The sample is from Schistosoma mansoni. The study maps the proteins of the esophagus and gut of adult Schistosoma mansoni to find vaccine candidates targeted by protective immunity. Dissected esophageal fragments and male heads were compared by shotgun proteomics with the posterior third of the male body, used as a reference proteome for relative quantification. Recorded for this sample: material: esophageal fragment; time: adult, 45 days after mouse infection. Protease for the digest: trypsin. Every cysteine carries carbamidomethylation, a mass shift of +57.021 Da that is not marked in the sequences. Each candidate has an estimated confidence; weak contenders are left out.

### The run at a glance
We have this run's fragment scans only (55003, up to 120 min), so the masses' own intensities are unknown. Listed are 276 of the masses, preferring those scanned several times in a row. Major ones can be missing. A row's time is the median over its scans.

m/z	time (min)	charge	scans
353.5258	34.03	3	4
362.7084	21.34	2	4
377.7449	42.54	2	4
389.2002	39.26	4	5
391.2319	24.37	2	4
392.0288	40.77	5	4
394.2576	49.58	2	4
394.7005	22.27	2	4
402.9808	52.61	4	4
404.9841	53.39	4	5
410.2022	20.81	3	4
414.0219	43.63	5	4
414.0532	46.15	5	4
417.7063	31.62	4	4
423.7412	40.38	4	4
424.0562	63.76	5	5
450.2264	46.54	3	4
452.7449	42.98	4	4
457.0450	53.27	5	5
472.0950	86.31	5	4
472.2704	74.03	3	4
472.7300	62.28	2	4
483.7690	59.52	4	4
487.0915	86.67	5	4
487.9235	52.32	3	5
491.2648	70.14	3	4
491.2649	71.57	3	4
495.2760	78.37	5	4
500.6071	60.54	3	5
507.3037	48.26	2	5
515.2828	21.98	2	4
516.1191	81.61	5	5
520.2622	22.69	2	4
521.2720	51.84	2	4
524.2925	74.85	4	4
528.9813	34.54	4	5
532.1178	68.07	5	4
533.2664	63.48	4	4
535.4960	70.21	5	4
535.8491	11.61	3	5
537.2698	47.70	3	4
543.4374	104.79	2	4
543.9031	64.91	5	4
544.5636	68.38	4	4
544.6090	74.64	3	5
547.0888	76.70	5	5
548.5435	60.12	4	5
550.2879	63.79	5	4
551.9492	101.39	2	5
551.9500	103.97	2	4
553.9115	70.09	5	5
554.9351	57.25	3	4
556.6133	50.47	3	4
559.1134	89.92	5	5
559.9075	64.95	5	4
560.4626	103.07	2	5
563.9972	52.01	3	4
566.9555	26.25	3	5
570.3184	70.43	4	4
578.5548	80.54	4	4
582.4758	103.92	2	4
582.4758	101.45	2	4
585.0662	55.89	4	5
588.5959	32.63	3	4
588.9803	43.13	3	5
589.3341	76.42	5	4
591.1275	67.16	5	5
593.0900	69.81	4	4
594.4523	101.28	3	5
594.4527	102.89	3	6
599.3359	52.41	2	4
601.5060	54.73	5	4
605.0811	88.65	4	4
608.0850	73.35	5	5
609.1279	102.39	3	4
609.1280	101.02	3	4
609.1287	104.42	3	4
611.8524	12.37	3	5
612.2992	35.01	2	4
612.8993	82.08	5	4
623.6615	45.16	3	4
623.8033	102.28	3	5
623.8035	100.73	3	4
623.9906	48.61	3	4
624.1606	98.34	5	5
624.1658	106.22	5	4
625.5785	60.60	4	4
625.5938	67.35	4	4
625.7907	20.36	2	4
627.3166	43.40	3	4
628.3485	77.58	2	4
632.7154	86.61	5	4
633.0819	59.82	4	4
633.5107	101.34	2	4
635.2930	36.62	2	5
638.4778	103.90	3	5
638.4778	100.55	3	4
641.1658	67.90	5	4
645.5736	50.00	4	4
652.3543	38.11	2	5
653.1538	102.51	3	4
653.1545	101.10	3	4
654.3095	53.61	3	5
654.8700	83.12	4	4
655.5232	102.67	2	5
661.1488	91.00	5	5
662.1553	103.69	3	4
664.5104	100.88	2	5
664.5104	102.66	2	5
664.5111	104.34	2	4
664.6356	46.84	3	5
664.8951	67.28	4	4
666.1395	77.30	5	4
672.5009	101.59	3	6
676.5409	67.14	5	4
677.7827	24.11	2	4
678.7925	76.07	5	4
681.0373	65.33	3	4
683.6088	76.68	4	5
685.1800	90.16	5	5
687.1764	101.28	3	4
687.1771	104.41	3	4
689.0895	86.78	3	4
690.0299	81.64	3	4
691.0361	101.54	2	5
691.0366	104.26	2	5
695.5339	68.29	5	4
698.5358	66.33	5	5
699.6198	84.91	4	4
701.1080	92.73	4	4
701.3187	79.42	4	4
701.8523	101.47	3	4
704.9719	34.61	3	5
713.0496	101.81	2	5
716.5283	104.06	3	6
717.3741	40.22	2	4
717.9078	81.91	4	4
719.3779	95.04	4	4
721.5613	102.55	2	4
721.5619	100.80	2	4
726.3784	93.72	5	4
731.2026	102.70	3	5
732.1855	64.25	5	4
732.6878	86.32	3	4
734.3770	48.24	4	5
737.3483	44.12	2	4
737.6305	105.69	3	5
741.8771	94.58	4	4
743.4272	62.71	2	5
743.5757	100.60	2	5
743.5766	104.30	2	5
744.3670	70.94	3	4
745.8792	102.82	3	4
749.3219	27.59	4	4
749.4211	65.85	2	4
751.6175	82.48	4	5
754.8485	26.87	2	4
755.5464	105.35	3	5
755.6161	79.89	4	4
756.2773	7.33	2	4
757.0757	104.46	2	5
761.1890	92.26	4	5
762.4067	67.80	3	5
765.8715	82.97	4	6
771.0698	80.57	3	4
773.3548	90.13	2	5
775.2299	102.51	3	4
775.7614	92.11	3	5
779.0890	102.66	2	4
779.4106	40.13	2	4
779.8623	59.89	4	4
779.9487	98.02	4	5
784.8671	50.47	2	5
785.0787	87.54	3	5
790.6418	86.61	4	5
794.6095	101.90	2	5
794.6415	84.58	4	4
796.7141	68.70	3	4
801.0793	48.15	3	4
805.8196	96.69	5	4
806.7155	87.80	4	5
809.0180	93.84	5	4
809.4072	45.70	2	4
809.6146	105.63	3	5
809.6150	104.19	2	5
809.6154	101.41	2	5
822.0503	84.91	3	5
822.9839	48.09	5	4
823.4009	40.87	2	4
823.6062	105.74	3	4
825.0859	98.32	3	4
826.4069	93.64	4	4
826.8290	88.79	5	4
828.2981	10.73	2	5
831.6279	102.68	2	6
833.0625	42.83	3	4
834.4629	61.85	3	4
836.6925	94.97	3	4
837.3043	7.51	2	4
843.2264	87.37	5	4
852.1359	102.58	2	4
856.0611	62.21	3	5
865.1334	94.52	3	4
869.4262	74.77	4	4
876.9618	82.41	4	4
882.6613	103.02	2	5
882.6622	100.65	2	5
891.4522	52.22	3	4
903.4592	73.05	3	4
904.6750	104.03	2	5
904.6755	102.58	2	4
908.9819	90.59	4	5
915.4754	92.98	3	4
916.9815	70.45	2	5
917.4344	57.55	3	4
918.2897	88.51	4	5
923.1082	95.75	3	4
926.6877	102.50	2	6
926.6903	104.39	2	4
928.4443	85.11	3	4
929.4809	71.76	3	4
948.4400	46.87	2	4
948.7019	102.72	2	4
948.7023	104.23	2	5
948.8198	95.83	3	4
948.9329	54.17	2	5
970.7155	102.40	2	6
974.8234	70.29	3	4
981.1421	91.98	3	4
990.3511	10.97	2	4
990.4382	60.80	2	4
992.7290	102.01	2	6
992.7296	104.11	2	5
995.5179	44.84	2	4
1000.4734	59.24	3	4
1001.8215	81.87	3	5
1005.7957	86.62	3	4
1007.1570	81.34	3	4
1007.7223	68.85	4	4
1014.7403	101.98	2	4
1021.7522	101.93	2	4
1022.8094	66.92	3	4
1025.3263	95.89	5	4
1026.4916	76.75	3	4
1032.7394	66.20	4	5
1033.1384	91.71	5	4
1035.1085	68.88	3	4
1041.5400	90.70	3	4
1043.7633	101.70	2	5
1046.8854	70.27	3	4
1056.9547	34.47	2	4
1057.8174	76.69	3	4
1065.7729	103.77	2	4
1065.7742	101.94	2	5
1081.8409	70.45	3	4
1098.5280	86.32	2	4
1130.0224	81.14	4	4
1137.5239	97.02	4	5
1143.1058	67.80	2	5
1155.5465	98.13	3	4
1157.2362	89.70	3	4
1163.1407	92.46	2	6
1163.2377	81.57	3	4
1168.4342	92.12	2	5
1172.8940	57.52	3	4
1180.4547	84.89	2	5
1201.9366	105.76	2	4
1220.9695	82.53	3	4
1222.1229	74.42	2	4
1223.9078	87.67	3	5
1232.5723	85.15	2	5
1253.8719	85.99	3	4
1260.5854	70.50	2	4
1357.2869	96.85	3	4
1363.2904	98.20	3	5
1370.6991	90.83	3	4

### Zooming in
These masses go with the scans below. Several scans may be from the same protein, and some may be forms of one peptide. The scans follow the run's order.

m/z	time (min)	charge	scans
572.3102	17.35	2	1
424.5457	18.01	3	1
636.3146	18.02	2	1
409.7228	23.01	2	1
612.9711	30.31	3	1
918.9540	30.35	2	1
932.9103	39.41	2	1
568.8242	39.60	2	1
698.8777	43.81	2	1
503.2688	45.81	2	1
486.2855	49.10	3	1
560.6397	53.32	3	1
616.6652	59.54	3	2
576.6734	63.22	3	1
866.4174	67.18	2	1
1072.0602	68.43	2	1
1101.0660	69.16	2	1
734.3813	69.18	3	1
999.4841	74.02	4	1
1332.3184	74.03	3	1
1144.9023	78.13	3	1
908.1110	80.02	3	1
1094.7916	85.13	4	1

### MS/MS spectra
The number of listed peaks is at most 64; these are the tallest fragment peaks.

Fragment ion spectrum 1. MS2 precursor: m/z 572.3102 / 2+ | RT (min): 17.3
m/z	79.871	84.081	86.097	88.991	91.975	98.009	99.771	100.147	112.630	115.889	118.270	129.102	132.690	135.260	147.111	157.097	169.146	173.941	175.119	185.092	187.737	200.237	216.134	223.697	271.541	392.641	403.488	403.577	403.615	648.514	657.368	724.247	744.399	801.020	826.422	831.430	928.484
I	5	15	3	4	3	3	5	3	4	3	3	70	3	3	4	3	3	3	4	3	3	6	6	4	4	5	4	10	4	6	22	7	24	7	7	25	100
Candidate: SKPSSPSNAIR
Confidence in the match: near certain
Ion assignments:
* 175.119 = y1
* 657.368 = y6
* 744.399 = y7
* 831.430 = y8
* 928.484 = y9
* 216.134 = b2
* 157.097 = PS-CO internal
* 185.092 = PS internal
* 84.081 = imm. K-NH3
* 86.097 = imm. L/I

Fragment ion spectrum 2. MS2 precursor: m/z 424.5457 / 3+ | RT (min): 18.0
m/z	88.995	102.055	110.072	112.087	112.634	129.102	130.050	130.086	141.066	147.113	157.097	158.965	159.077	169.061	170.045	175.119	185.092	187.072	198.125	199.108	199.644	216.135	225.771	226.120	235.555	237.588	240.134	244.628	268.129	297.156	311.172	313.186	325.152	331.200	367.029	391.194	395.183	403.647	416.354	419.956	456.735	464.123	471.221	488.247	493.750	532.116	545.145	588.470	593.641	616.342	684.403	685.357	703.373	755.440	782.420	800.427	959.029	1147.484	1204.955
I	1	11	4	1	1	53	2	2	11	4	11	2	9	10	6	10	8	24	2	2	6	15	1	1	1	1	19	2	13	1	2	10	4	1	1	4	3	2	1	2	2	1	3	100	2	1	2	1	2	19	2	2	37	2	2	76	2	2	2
Candidate: EGVGEPSKPSER
Confidence in the match: near certain
Ion assignments:
* 175.119 = y1
* 391.194 = y3
* 488.247 = y4
* 244.628 = y4²⁺
* 616.342 = y5
* 703.373 = y6
* 800.427 = y7
* 493.750 = y9²⁺
* 187.072 = b2
* 471.221 = y4-NH3
* 685.357 = y6-H2O
* 782.420 = y7-H2O
* 169.061 = b2-H2O
* 268.129 = b3-H2O
* 325.152 = b4-H2O
* 102.055 = a1
* 159.077 = a2
* 129.102 = GV-CO internal
* 157.097 = GV internal
* 185.092 = PS internal
* 198.125 = SK-H2O internal
* 216.135 = SK internal
* 313.186 = PSK internal
* 112.087 = imm. R-NH3

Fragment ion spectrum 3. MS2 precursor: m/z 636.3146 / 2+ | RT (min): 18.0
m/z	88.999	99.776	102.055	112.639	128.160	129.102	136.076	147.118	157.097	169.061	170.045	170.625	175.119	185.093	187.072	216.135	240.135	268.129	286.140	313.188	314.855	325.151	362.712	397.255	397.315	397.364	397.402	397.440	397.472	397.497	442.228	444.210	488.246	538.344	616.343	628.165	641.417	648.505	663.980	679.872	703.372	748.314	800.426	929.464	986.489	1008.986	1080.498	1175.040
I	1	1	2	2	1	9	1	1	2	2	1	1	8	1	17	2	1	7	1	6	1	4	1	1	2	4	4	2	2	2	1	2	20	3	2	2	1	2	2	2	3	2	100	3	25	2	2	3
Same neutral mass as scan 2, in a different charge state and at about the same time. Recurring here: that scan's b2, y1, y4, y5, y6 and y7.
Candidate: EGVGEPSKPSER
Confidence in the match: near certain
Ion assignments:
* 175.119 = y1
* 488.246 = y4
* 616.343 = y5
* 703.372 = y6
* 800.426 = y7
* 929.464 = y8
* 986.489 = y9
* 187.072 = b2
* 286.140 = b3
* 169.061 = b2-H2O
* 268.129 = b3-H2O
* 325.151 = b4-H2O
* 102.055 = a1
* 129.102 = GV-CO internal
* 157.097 = GV internal
* 185.093 = PS internal
* 216.135 = SK internal
* 313.188 = PSK internal
* 442.228 = EPSK internal

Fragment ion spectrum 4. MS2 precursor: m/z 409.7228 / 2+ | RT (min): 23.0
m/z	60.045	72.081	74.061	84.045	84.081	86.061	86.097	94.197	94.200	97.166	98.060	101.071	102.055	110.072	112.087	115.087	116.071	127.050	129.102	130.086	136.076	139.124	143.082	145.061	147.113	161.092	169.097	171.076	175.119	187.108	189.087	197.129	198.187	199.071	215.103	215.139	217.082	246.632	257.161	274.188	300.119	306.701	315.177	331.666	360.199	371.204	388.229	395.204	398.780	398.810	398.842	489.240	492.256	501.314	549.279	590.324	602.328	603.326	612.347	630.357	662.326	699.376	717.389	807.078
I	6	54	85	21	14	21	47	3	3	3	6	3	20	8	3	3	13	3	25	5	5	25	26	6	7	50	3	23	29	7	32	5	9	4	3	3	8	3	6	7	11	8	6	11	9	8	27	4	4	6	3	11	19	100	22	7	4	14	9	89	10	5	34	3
Candidate: TSELNVR
Confidence in the match: near certain
Ion assignments:
* 175.119 = y1
* 274.188 = y2
* 388.229 = y3
* 501.314 = y4
* 630.357 = y5
* 717.389 = y6
* 189.087 = b2
* 257.161 = y2-NH3
* 371.204 = y3-NH3
* 612.347 = y5-H2O
* 699.376 = y6-H2O
* 171.076 = b2-H2O
* 300.119 = b3-H2O
* 74.061 = a1
* 161.092 = a2
* 199.071 = SE-H2O internal
* 217.082 = SE internal
* 60.045 = imm. S
* 72.081 = imm. V
* 84.045 = imm. E-H2O
* 86.097 = imm. L/I
* 102.055 = imm. E
* 112.087 = imm. R-NH3

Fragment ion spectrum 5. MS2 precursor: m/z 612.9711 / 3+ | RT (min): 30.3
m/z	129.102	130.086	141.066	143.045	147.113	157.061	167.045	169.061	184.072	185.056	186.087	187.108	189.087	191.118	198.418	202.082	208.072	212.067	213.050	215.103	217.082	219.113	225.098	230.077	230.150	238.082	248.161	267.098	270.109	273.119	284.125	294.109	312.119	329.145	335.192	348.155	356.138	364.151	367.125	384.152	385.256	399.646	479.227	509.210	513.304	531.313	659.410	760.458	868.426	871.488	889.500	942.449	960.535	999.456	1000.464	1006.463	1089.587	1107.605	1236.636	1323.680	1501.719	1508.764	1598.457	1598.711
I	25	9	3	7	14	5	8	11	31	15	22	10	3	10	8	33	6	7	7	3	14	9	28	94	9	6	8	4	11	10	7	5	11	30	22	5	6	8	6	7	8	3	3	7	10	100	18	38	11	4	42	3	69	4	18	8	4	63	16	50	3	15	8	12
Candidate: NDVGQSEFAETKPVSTK
Confidence in the match: near certain
Ion assignments:
* 147.113 = y1
* 248.161 = y2
* 335.192 = y3
* 531.313 = y5
* 659.410 = y6
* 760.458 = y7
* 889.500 = y8
* 960.535 = y9
* 1107.605 = y10
* 1236.636 = y11
* 1323.680 = y12
* 1508.764 = y14
* 230.077 = b2
* 329.145 = b3
* 129.102 = y1-H2O
* 130.086 = y1-NH3
* 230.150 = y2-H2O
* 513.304 = y5-H2O
* 871.488 = y8-H2O
* 1089.587 = y10-H2O
* 212.067 = b2-H2O
* 213.050 = b2-NH3
* 312.119 = b3-NH3
* 202.082 = a2
* 186.087 = GQ internal
* 187.108 = VS internal
* 189.087 = ST internal
* 191.118 = FA-CO internal
* 215.103 = DV internal
* 217.082 = SE internal
* 219.113 = FA internal
* 273.119 = GQS internal
* 348.155 = EFA internal
* 364.151 = SEF internal

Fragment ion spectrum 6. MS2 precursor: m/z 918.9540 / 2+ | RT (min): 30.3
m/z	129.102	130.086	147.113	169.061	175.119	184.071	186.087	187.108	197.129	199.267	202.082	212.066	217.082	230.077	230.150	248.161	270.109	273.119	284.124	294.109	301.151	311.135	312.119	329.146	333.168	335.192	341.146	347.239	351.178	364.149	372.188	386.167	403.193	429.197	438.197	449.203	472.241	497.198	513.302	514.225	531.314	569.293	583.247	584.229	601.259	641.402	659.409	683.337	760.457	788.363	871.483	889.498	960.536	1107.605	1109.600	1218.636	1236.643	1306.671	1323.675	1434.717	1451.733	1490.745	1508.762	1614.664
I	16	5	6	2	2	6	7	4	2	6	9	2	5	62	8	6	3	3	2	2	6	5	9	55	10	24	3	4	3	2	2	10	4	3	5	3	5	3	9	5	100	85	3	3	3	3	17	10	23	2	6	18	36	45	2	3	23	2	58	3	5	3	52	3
Same neutral mass as scan 5, at another charge and at about the same time. Shared peaks include that scan's y6, y7, y8, y9, y10, y11, y12 and y14.
Candidate: NDVGQSEFAETKPVSTK
Confidence in the match: near certain
Ion assignments:
* 147.113 = y1
* 248.161 = y2
* 335.192 = y3
* 531.314 = y5
* 659.409 = y6
* 760.457 = y7
* 889.498 = y8
* 960.536 = y9
* 1107.605 = y10
* 1236.643 = y11
* 1323.675 = y12
* 1451.733 = y13
* 1508.762 = y14
* 230.077 = b2
* 329.146 = b3
* 386.167 = b4
* 514.225 = b5
* 601.259 = b6
* 129.102 = y1-H2O
* 130.086 = y1-NH3
* 230.150 = y2-H2O
* 513.302 = y5-H2O
* 641.402 = y6-H2O
* 871.483 = y8-H2O
* 1218.636 = y11-H2O
* 1434.717 = y13-NH3
* 1490.745 = y14-H2O
* 212.066 = b2-H2O
* 311.135 = b3-H2O
* 312.119 = b3-NH3
* 497.198 = b5-NH3
* 583.247 = b6-H2O
* 584.229 = b6-NH3
* 202.082 = a2
* 301.151 = a3
* 186.087 = GQ internal
* 187.108 = VS internal
* 197.129 = PV internal
* 217.082 = SE internal
* 273.119 = GQS internal
* 364.149 = SEF internal
* 372.188 = VGQS internal
* 449.203 = FAET internal

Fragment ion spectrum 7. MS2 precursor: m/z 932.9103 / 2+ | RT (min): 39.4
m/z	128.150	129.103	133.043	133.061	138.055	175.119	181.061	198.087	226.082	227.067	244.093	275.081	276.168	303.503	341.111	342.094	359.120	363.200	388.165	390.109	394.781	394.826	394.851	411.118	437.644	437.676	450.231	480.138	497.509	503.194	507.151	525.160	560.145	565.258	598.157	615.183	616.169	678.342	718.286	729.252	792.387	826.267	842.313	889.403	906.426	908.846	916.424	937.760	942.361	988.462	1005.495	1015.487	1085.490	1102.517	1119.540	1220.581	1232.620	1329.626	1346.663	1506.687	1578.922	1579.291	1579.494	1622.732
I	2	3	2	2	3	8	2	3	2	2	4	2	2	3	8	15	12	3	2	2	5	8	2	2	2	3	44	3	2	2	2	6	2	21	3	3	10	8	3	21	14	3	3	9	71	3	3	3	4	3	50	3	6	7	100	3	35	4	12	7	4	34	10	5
Candidate: QDDCNLNVNNLDSSTR
Confidence in the match: near certain
Ion assignments:
* 175.119 = y1
* 276.168 = y2
* 363.200 = y3
* 450.231 = y4
* 565.258 = y5
* 678.342 = y6
* 792.387 = y7
* 906.426 = y8
* 1005.495 = y9
* 1119.540 = y10
* 1232.620 = y11
* 1346.663 = y12
* 1506.687 = y13
* 244.093 = b2
* 359.120 = b3
* 889.403 = y8-NH3
* 988.462 = y9-NH3
* 1102.517 = y10-NH3
* 1329.626 = y12-NH3
* 226.082 = b2-H2O
* 227.067 = b2-NH3
* 341.111 = b3-H2O
* 342.094 = b3-NH3
* 615.183 = b5-H2O
* 616.169 = b5-NH3
* 729.252 = b6-NH3
* 842.313 = b7-H2O
* 942.361 = b8-NH3
* 275.081 = CN internal
* 388.165 = CNL internal
* 390.109 = DCN internal
* 503.194 = DCNL internal
* 133.043 = imm. C(cam)

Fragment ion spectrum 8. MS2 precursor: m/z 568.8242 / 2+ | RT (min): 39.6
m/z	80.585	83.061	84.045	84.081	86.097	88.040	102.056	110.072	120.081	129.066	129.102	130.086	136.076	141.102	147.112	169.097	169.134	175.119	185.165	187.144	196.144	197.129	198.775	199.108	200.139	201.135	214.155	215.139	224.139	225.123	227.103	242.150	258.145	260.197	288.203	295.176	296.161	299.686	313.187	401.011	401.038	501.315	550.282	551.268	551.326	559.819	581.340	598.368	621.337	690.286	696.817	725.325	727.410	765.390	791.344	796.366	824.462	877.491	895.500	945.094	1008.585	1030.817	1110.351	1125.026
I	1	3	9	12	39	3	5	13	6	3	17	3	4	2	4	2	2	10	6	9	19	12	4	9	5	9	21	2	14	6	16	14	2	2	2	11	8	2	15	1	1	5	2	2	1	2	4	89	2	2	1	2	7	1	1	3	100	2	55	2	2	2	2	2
Candidate: QLAPEPGGVLR
Confidence in the match: near certain
Ion assignments:
* 175.119 = y1
* 288.203 = y2
* 501.315 = y5
* 598.368 = y6
* 299.686 = y6²⁺
* 727.410 = y7
* 824.462 = y8
* 895.500 = y9
* 1008.585 = y10
* 242.150 = b2
* 313.187 = b3
* 581.340 = y6-NH3
* 877.491 = y9-H2O
* 224.139 = b2-H2O
* 225.123 = b2-NH3
* 295.176 = b3-H2O
* 296.161 = b3-NH3
* 214.155 = a2
* 559.819 = precursor-H2O²⁺
* 141.102 = AP-CO internal
* 169.097 = AP internal
* 199.108 = PE-CO internal
* 227.103 = PE internal
* 84.045 = imm. E-H2O
* 86.097 = imm. L/I
* 102.056 = imm. E

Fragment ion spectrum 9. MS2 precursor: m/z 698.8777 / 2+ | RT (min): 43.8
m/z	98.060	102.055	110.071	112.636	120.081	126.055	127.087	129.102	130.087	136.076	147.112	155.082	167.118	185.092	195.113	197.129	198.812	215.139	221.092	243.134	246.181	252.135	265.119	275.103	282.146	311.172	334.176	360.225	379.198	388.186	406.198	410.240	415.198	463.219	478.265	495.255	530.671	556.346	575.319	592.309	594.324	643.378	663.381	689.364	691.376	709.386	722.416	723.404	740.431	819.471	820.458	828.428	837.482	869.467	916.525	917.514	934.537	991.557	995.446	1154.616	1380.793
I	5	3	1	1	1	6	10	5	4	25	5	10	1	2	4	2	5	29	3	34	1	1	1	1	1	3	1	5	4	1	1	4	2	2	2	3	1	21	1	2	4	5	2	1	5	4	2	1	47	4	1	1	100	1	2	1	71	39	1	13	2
Candidate: unidentified

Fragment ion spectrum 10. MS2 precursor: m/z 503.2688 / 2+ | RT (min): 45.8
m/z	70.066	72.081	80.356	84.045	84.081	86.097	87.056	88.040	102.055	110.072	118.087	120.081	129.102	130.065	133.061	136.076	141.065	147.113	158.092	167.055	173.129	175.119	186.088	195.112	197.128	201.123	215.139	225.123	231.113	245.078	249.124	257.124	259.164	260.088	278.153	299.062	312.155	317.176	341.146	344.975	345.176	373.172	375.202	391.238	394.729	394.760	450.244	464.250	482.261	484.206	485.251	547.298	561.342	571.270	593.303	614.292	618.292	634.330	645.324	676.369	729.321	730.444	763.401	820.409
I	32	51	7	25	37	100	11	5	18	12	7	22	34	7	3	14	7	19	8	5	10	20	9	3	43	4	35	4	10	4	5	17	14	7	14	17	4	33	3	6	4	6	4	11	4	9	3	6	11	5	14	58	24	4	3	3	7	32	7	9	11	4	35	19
Candidate: EISDGLLMK
Confidence in the match: near certain
Ion assignments:
* 147.113 = y1
* 278.153 = y2
* 391.238 = y3
* 561.342 = y5
* 676.369 = y6
* 763.401 = y7
* 129.102 = y1-H2O
* 225.123 = b2-H2O
* 312.155 = b3-H2O
* 484.206 = b5-H2O
* 102.055 = a1
* 215.139 = a2
* 260.088 = SDG internal
* 373.172 = ISDG internal
* 84.045 = imm. E-H2O
* 84.081 = imm. K-NH3
* 86.097 = imm. L/I
* 88.040 = imm. D

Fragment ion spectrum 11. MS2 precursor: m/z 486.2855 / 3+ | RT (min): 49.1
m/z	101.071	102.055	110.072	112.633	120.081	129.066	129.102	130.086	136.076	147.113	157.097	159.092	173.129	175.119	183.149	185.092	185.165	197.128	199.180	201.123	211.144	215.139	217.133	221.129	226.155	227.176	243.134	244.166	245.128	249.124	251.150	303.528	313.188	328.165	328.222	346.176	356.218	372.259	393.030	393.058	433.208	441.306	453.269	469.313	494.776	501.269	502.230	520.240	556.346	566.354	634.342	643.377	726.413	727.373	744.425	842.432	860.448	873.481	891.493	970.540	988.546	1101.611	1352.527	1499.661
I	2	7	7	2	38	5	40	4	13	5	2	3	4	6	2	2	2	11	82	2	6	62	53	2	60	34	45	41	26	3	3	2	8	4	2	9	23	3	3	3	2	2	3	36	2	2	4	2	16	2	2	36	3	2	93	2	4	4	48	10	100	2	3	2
Candidate: ILEIPFTSSPKPK
Confidence in the match: near certain
Ion assignments:
* 147.113 = y1
* 244.166 = y2
* 372.259 = y3
* 469.313 = y4
* 556.346 = y5
* 643.377 = y6
* 744.425 = y7
* 891.493 = y8
* 494.776 = y9²⁺
* 227.176 = b2
* 356.218 = b3
* 566.354 = b5
* 129.102 = y1-H2O
* 130.086 = y1-NH3
* 226.155 = y2-H2O
* 313.188 = y6-H2O²⁺
* 726.413 = y7-H2O
* 873.481 = y8-H2O
* 199.180 = a2
* 328.222 = a3
* 157.097 = SP-CO internal
* 183.149 = IP-CO internal
* 185.092 = SP internal
* 211.144 = IP internal
* 215.139 = LE-CO internal
* 217.133 = PF-CO internal
* 221.129 = FT-CO internal
* 243.134 = LE internal
* 245.128 = PF internal
* 249.124 = FT internal
* 328.165 = PFT-H2O internal
* 346.176 = PFT internal
* 433.208 = PFTS internal
* 453.269 = LEIP internal
* 520.240 = PFTSS internal
* 102.055 = imm. E
* 120.081 = imm. F

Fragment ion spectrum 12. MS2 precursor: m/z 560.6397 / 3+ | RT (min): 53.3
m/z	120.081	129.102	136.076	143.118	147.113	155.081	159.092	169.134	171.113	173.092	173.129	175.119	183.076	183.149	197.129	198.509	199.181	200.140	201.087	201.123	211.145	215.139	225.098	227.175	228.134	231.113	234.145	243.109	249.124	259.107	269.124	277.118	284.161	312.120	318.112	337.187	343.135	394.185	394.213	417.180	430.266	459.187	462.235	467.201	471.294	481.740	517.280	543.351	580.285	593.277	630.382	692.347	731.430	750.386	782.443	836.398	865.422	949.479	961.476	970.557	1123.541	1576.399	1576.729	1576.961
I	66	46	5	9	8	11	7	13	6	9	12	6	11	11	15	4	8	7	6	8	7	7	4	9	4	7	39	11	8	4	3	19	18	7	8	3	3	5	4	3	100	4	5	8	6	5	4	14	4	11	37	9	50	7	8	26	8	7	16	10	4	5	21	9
Candidate: FKADMVSGLTSLPVSK
Confidence in the match: near certain
Ion assignments:
* 147.113 = y1
* 234.145 = y2
* 430.266 = y4
* 543.351 = y5
* 630.382 = y6
* 731.430 = y7
* 462.235 = b4
* 593.277 = b5
* 692.347 = b6
* 836.398 = b8
* 949.479 = b9
* 129.102 = y1-H2O
* 970.557 = y10-H2O
* 143.118 = GL-CO internal
* 169.134 = PV-CO internal
* 171.113 = GL internal
* 173.129 = SL-CO internal
* 183.149 = LP-CO internal
* 197.129 = PV internal
* 200.140 = KA internal
* 201.123 = SL internal
* 211.145 = LP internal
* 215.139 = LT internal
* 284.161 = PVS internal
* 318.112 = ADM internal
* 417.180 = ADMV internal
* 120.081 = imm. F

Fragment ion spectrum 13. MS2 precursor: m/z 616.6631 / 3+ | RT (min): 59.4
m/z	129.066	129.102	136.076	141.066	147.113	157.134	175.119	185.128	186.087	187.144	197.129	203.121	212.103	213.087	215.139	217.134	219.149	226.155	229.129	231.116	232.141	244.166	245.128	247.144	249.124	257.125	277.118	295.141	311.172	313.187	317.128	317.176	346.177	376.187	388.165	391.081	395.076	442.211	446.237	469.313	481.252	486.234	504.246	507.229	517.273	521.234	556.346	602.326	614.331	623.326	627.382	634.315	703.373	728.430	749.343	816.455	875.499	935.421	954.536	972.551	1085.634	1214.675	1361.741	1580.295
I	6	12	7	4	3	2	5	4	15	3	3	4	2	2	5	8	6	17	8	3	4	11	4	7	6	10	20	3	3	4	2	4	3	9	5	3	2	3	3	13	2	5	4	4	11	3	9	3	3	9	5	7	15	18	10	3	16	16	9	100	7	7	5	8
Candidate: AGGAMVFEIPFTASPKPK
Confidence in the match: near certain
Ion assignments:
* 147.113 = y1
* 244.166 = y2
* 469.313 = y4
* 556.346 = y5
* 627.382 = y6
* 728.430 = y7
* 875.499 = y8
* 972.551 = y9
* 1085.634 = y10
* 1214.675 = y11
* 1361.741 = y12
* 129.066 = b2
* 186.087 = b3
* 257.125 = b4
* 388.165 = b5
* 129.102 = y1-H2O
* 226.155 = y2-H2O
* 954.536 = y9-H2O
* 229.129 = a4
* 203.121 = MV-CO internal
* 217.134 = PF-CO internal
* 219.149 = VF-CO internal
* 231.116 = MV internal
* 245.128 = PF internal
* 247.144 = VF internal
* 249.124 = FT internal
* 277.118 = FE internal
* 313.187 = SPK internal
* 317.128 = GGAM internal
* 346.177 = PFT internal
* 376.187 = VFE internal
* 504.246 = PFTAS internal
* 507.229 = MVFE internal

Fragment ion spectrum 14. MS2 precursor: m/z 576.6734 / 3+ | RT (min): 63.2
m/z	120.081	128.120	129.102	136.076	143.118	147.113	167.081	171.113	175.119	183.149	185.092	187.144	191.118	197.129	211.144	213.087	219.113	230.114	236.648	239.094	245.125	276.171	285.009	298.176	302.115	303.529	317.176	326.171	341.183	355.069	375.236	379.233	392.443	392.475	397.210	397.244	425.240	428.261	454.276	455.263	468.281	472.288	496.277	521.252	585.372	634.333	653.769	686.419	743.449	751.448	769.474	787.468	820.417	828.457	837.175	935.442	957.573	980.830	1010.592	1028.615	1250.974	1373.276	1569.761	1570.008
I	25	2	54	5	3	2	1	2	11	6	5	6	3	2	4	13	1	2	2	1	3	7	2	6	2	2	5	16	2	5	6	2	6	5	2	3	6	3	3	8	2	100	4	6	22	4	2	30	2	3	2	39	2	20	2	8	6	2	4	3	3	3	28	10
Candidate: FKPDIVAGLTTLPLSR
Confidence in the match: near certain
Ion assignments:
* 175.119 = y1
* 375.236 = y3
* 472.288 = y4
* 236.648 = y4²⁺
* 585.372 = y5
* 686.419 = y6
* 787.468 = y7
* 957.573 = y9
* 1028.615 = y10
* 276.171 = b2
* 828.457 = b8
* 245.125 = y2-NH3
* 454.276 = y4-H2O
* 455.263 = y4-NH3
* 1010.592 = y10-H2O
* 143.118 = VA-CO internal
* 171.113 = VA internal
* 183.149 = LP-CO internal
* 185.092 = PD-CO internal
* 211.144 = LP internal
* 213.087 = PD internal
* 298.176 = PLS internal
* 326.171 = PDI internal
* 341.183 = KPD internal
* 425.240 = PDIV internal
* 496.277 = PDIVA internal
* 120.081 = imm. F
Probably mixed in: AFDWLSQMR (2+), giving b2 219.113, y4 521.252, y5 634.333, y6 820.417, y7 935.442

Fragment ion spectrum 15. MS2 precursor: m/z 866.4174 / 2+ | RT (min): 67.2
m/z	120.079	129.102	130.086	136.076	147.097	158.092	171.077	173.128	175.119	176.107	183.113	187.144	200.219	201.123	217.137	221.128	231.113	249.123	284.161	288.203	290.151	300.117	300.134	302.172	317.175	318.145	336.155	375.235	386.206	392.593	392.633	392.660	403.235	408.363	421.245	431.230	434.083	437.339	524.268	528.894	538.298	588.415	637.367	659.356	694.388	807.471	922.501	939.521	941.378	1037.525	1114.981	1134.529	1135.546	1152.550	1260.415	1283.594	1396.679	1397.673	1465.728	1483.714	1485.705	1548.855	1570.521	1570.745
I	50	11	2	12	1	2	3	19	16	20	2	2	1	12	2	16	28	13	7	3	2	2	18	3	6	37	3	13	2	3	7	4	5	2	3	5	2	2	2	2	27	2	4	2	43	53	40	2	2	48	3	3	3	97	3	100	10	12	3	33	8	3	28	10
Candidate: FTSLMDDDLGVYSLR
Confidence in the match: near certain
Ion assignments:
* 175.119 = y1
* 288.203 = y2
* 375.235 = y3
* 538.298 = y4
* 637.367 = y5
* 694.388 = y6
* 807.471 = y7
* 922.501 = y8
* 1037.525 = y9
* 1152.550 = y10
* 1283.594 = y11
* 1396.679 = y12
* 1483.714 = y13
* 249.123 = b2
* 336.155 = b3
* 158.092 = y1-NH3
* 231.113 = b2-H2O
* 318.145 = b3-H2O
* 431.230 = b4-H2O
* 221.128 = a2
* 173.128 = SL-CO internal
* 183.113 = SL-H2O internal
* 201.123 = SL internal
* 284.161 = TSL-H2O internal
* 302.172 = TSL internal
* 120.079 = imm. F
* 136.076 = imm. Y
* 1397.673 = y12 isotope

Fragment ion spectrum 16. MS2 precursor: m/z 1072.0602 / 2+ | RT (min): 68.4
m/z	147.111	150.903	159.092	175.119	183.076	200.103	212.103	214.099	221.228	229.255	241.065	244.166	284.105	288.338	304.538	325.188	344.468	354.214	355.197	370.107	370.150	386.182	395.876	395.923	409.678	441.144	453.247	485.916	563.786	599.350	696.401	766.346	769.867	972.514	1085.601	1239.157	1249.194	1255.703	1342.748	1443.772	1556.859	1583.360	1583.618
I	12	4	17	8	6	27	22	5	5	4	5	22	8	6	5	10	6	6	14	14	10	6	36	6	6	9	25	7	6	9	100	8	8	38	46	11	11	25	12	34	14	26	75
Candidate: AQWNSLTSGIIFEPNIQPK
Confidence in the match: near certain
Ion assignments:
* 147.111 = y1
* 244.166 = y2
* 599.350 = y5
* 696.401 = y6
* 972.514 = y8
* 1085.601 = y9
* 1255.703 = y11
* 1342.748 = y12
* 1443.772 = y13
* 1556.859 = y14
* 200.103 = b2
* 386.182 = b3
* 354.214 = y3-H2O
* 355.197 = y3-NH3
* 183.076 = b2-NH3
* 212.103 = PN internal
* 325.188 = PNI internal
* 453.247 = PNIQ internal
* 159.092 = imm. W

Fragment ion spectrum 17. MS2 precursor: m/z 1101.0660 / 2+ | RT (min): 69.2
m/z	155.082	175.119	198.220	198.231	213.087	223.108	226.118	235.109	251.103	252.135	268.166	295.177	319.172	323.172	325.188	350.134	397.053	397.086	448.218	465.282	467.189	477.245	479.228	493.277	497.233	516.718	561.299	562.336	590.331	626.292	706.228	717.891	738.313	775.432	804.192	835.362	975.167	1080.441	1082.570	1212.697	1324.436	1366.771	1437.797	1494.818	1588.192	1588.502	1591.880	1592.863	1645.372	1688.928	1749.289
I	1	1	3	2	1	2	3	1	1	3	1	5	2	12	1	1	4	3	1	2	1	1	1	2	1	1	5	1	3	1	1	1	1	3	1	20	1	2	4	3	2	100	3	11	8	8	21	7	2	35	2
Candidate: YSFDPPGAPGIPQVTILESGR
Confidence in the match: near certain
Ion assignments:
* 175.119 = y1
* 319.172 = y3
* 448.218 = y4
* 561.299 = y5
* 775.432 = y7
* 1212.697 = y11
* 1366.771 = y13
* 1437.797 = y14
* 1494.818 = y15
* 1591.880 = y16
* 1688.928 = y17
* 251.103 = b2
* 835.362 = b8
* 223.108 = a2
* 155.082 = PG internal
* 213.087 = DP internal
* 226.118 = PQ internal
* 235.109 = SF internal
* 252.135 = PPG internal
* 268.166 = PGI internal
* 323.172 = PPGA internal
* 325.188 = PQV internal
* 350.134 = SFD internal
* 477.245 = PPGAPG internal
* 493.277 = PGIPQ internal

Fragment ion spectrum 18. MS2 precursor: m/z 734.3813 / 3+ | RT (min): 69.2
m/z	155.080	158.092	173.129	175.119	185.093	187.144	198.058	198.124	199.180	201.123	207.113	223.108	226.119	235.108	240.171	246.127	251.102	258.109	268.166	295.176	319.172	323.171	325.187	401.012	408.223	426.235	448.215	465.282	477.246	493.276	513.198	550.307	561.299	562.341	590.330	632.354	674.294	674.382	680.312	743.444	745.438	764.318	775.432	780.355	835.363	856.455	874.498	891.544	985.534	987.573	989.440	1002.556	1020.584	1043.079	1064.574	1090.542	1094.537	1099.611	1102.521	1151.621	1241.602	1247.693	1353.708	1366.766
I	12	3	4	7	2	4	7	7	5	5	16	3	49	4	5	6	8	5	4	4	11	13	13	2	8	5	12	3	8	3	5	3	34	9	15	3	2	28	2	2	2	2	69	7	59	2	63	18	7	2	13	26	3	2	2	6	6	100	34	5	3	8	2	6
Same neutral mass as scan 17, at another charge and at about the same time. The peaks in common include scan 17's b2, b8, y1, y3, y4, y5, y7 and y13.
Candidate: YSFDPPGAPGIPQVTILESGR
Confidence in the match: near certain
Ion assignments:
* 175.119 = y1
* 319.172 = y3
* 448.215 = y4
* 561.299 = y5
* 674.382 = y6
* 775.432 = y7
* 874.498 = y8
* 1002.556 = y9
* 1099.611 = y10
* 550.307 = y10²⁺
* 1366.766 = y13
* 251.102 = b2
* 513.198 = b4
* 764.318 = b7
* 835.363 = b8
* 989.440 = b10
* 1102.521 = b11
* 158.092 = y1-NH3
* 985.534 = y9-NH3
* 223.108 = a2
* 155.080 = PG internal
* 173.129 = VT-CO internal
* 198.124 = PQ-CO internal
* 201.123 = VT internal
* 207.113 = SF-CO internal
* 226.119 = PQ internal
* 235.108 = SF internal
* 268.166 = PGI internal
* 323.171 = PPGA internal
* 325.187 = PQV internal
* 426.235 = PQVT internal
* 477.246 = PPGAPG internal
* 493.276 = PGIPQ internal

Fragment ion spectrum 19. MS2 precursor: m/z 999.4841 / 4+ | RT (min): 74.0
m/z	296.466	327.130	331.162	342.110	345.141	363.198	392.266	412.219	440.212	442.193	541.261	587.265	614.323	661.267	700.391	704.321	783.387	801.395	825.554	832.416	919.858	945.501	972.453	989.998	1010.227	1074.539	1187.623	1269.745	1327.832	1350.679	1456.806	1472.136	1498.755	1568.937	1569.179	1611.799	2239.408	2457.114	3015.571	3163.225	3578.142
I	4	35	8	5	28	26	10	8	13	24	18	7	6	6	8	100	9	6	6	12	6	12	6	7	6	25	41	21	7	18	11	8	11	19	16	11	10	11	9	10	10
Candidate: DQTIELTWEQPTDQVSASGPVTNFYIELKPEDSTR
Confidence in the match: very likely
Ion assignments:
* 363.198 = y3
* 704.321 = y6
* 832.416 = y7
* 945.501 = y8
* 1074.539 = y9
* 1187.623 = y10
* 1350.679 = y11
* 1611.799 = y13
* 345.141 = b3
* 587.265 = b5
* 801.395 = b7
* 327.130 = b3-H2O
* 440.212 = b4-H2O
* 783.387 = b7-H2O
* 412.219 = PVTN internal
* 442.193 = QPTD internal
* 541.261 = PTDQV internal

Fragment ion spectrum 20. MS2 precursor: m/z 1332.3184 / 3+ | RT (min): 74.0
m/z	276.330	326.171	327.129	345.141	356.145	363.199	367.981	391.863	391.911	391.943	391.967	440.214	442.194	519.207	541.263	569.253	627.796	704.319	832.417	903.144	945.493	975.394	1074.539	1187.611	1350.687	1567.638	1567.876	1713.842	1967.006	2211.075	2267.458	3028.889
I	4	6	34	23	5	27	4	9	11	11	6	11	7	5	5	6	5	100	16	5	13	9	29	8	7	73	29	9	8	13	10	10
Same neutral mass as scan 19, at another charge and at about the same time. Recurring here: scan 19's b3, y3, y6, y7, y8, y9, y10 and y11.
Candidate: DQTIELTWEQPTDQVSASGPVTNFYIELKPEDSTR
Confidence in the match: very likely
Ion assignments:
* 363.199 = y3
* 704.319 = y6
* 832.417 = y7
* 945.493 = y8
* 1074.539 = y9
* 1187.611 = y10
* 1350.687 = y11
* 2211.075 = y20
* 345.141 = b3
* 327.129 = b3-H2O
* 440.214 = b4-H2O
* 569.253 = b5-H2O
* 442.194 = QPTD internal
* 541.263 = PTDQV internal

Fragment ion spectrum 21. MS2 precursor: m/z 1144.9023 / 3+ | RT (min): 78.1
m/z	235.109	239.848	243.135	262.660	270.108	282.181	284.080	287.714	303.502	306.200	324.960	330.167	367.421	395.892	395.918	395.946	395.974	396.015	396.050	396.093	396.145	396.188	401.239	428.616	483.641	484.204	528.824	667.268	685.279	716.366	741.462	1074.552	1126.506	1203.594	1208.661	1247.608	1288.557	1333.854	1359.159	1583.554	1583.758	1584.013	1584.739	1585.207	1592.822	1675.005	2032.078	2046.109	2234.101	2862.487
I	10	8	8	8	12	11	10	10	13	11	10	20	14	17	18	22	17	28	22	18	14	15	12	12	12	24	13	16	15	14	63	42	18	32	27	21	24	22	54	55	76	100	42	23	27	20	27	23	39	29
Candidate: VSLEWTPPSSDGGSPITEYLIESMDERPIVK
Confidence in the match: toss-up
Ion assignments:
* 741.462 = y6
* 1074.552 = y9
* 1203.594 = y10
* 1592.822 = y13
* 2234.101 = y20
* 1359.159 = y25²⁺
* 282.181 = b3-H2O

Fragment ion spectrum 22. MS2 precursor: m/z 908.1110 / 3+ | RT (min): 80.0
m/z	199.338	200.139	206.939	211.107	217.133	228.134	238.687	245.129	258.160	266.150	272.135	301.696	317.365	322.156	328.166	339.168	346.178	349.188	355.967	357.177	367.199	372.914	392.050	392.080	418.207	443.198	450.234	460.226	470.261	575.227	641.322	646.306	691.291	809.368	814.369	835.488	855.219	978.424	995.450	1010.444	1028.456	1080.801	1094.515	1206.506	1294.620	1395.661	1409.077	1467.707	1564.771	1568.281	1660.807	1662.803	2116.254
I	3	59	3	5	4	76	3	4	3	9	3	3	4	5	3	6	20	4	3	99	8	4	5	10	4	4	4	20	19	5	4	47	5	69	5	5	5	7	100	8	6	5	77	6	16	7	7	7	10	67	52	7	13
Candidate: NIEIPFTSCPPATSIVWYWNGNR
Confidence in the match: near certain
Ion assignments:
* 460.226 = y4
* 646.306 = y5
* 809.368 = y6
* 995.450 = y7
* 1094.515 = y8
* 228.134 = b2
* 357.177 = b3
* 470.261 = b4
* 272.135 = y2-NH3
* 443.198 = y4-NH3
* 978.424 = y7-NH3
* 211.107 = b2-NH3
* 339.168 = b3-H2O
* 200.139 = a2
* 217.133 = PF-CO internal
* 245.129 = PF internal
* 266.150 = PPA internal
* 328.166 = PFT-H2O internal
* 346.178 = PFT internal
* 367.199 = PPAT internal

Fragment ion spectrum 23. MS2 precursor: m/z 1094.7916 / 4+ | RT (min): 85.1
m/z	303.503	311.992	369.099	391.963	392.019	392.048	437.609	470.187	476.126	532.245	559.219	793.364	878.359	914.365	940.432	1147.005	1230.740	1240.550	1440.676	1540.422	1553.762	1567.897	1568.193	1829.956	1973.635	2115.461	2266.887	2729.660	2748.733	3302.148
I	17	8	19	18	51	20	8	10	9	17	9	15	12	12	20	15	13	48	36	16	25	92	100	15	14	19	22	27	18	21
Candidate: LDYGPPTPPLNVTASVSPSFAEPEDQIITVNWFESETATR
Confidence in the match: toss-up
Ion assignments:
* 793.364 = y7
* 940.432 = y8
* 1240.550 = y10
* 1440.676 = y12
* 1553.762 = y13

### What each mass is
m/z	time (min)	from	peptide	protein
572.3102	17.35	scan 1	SKPSSPSNAIR	a variant or close relative of Titin (A0A5K4F423)
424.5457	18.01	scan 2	EGVGEPSKPSER	Titin (A0A5K4F423)
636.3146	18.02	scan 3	EGVGEPSKPSER	Titin (A0A5K4F423)
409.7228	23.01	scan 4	TSELNVR	Titin (A0A5K4F423)
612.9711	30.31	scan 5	NDVGQSEFAETKPVSTK	Titin (A0A5K4F423)
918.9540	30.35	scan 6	NDVGQSEFAETKPVSTK	Titin (A0A5K4F423)
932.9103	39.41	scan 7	QDDCNLNVNNLDSSTR	Titin (A0A5K4F423)
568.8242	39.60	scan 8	QLAPEPGGVLR	Titin (A0A5K4F423)
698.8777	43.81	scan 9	unassigned	-
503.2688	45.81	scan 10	EISDGLLMK	Titin (A0A5K4F423)
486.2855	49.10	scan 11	ILEIPFTSSPKPK	Titin (A0A5K4F423)
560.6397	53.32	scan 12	FKADMVSGLTSLPVSK	Titin (A0A5K4F423)
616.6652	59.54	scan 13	AGGAMVFEIPFTASPKPK	Titin (A0A5K4F423)
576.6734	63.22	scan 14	FKPDIVAGLTTLPLSR	Titin (A0A5K4F423)
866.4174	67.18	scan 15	FTSLMDDDLGVYSLR	Titin (A0A5K4F423)
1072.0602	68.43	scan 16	AQWNSLTSGIIFEPNIQPK	Titin (A0A5K4F423)
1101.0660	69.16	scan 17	YSFDPPGAPGIPQVTILESGR	Titin (A0A5K4F423)
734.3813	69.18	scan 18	YSFDPPGAPGIPQVTILESGR	Titin (A0A5K4F423)
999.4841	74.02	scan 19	DQTIELTWEQPTDQVSASGPVTNFYIELKPEDSTR	Titin (A0A5K4F423)
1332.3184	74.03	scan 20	DQTIELTWEQPTDQVSASGPVTNFYIELKPEDSTR	Titin (A0A5K4F423)
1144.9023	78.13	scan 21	VSLEWTPPSSDGGSPITEYLIESMDERPIVK (uncertain)	Titin (A0A5K4F423), if the peptide is right
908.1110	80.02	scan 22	NIEIPFTSCPPATSIVWYWNGNR	Titin (A0A5K4F423)
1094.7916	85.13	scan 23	LDYGPPTPPLNVTASVSPSFAEPEDQIITVNWFESETATR (uncertain)	Titin (A0A5K4F423), if the peptide is right

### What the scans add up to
- Scans 1, 2, 3, 4, 5, 6, 7, 8, 10, 11, 12, 13, 14, 15, 16, 17, 18, 19, 20 and 22: 16 peptides of Titin (A0A5K4F423) or of its close relatives. Scans 21 and 23 may belong here too.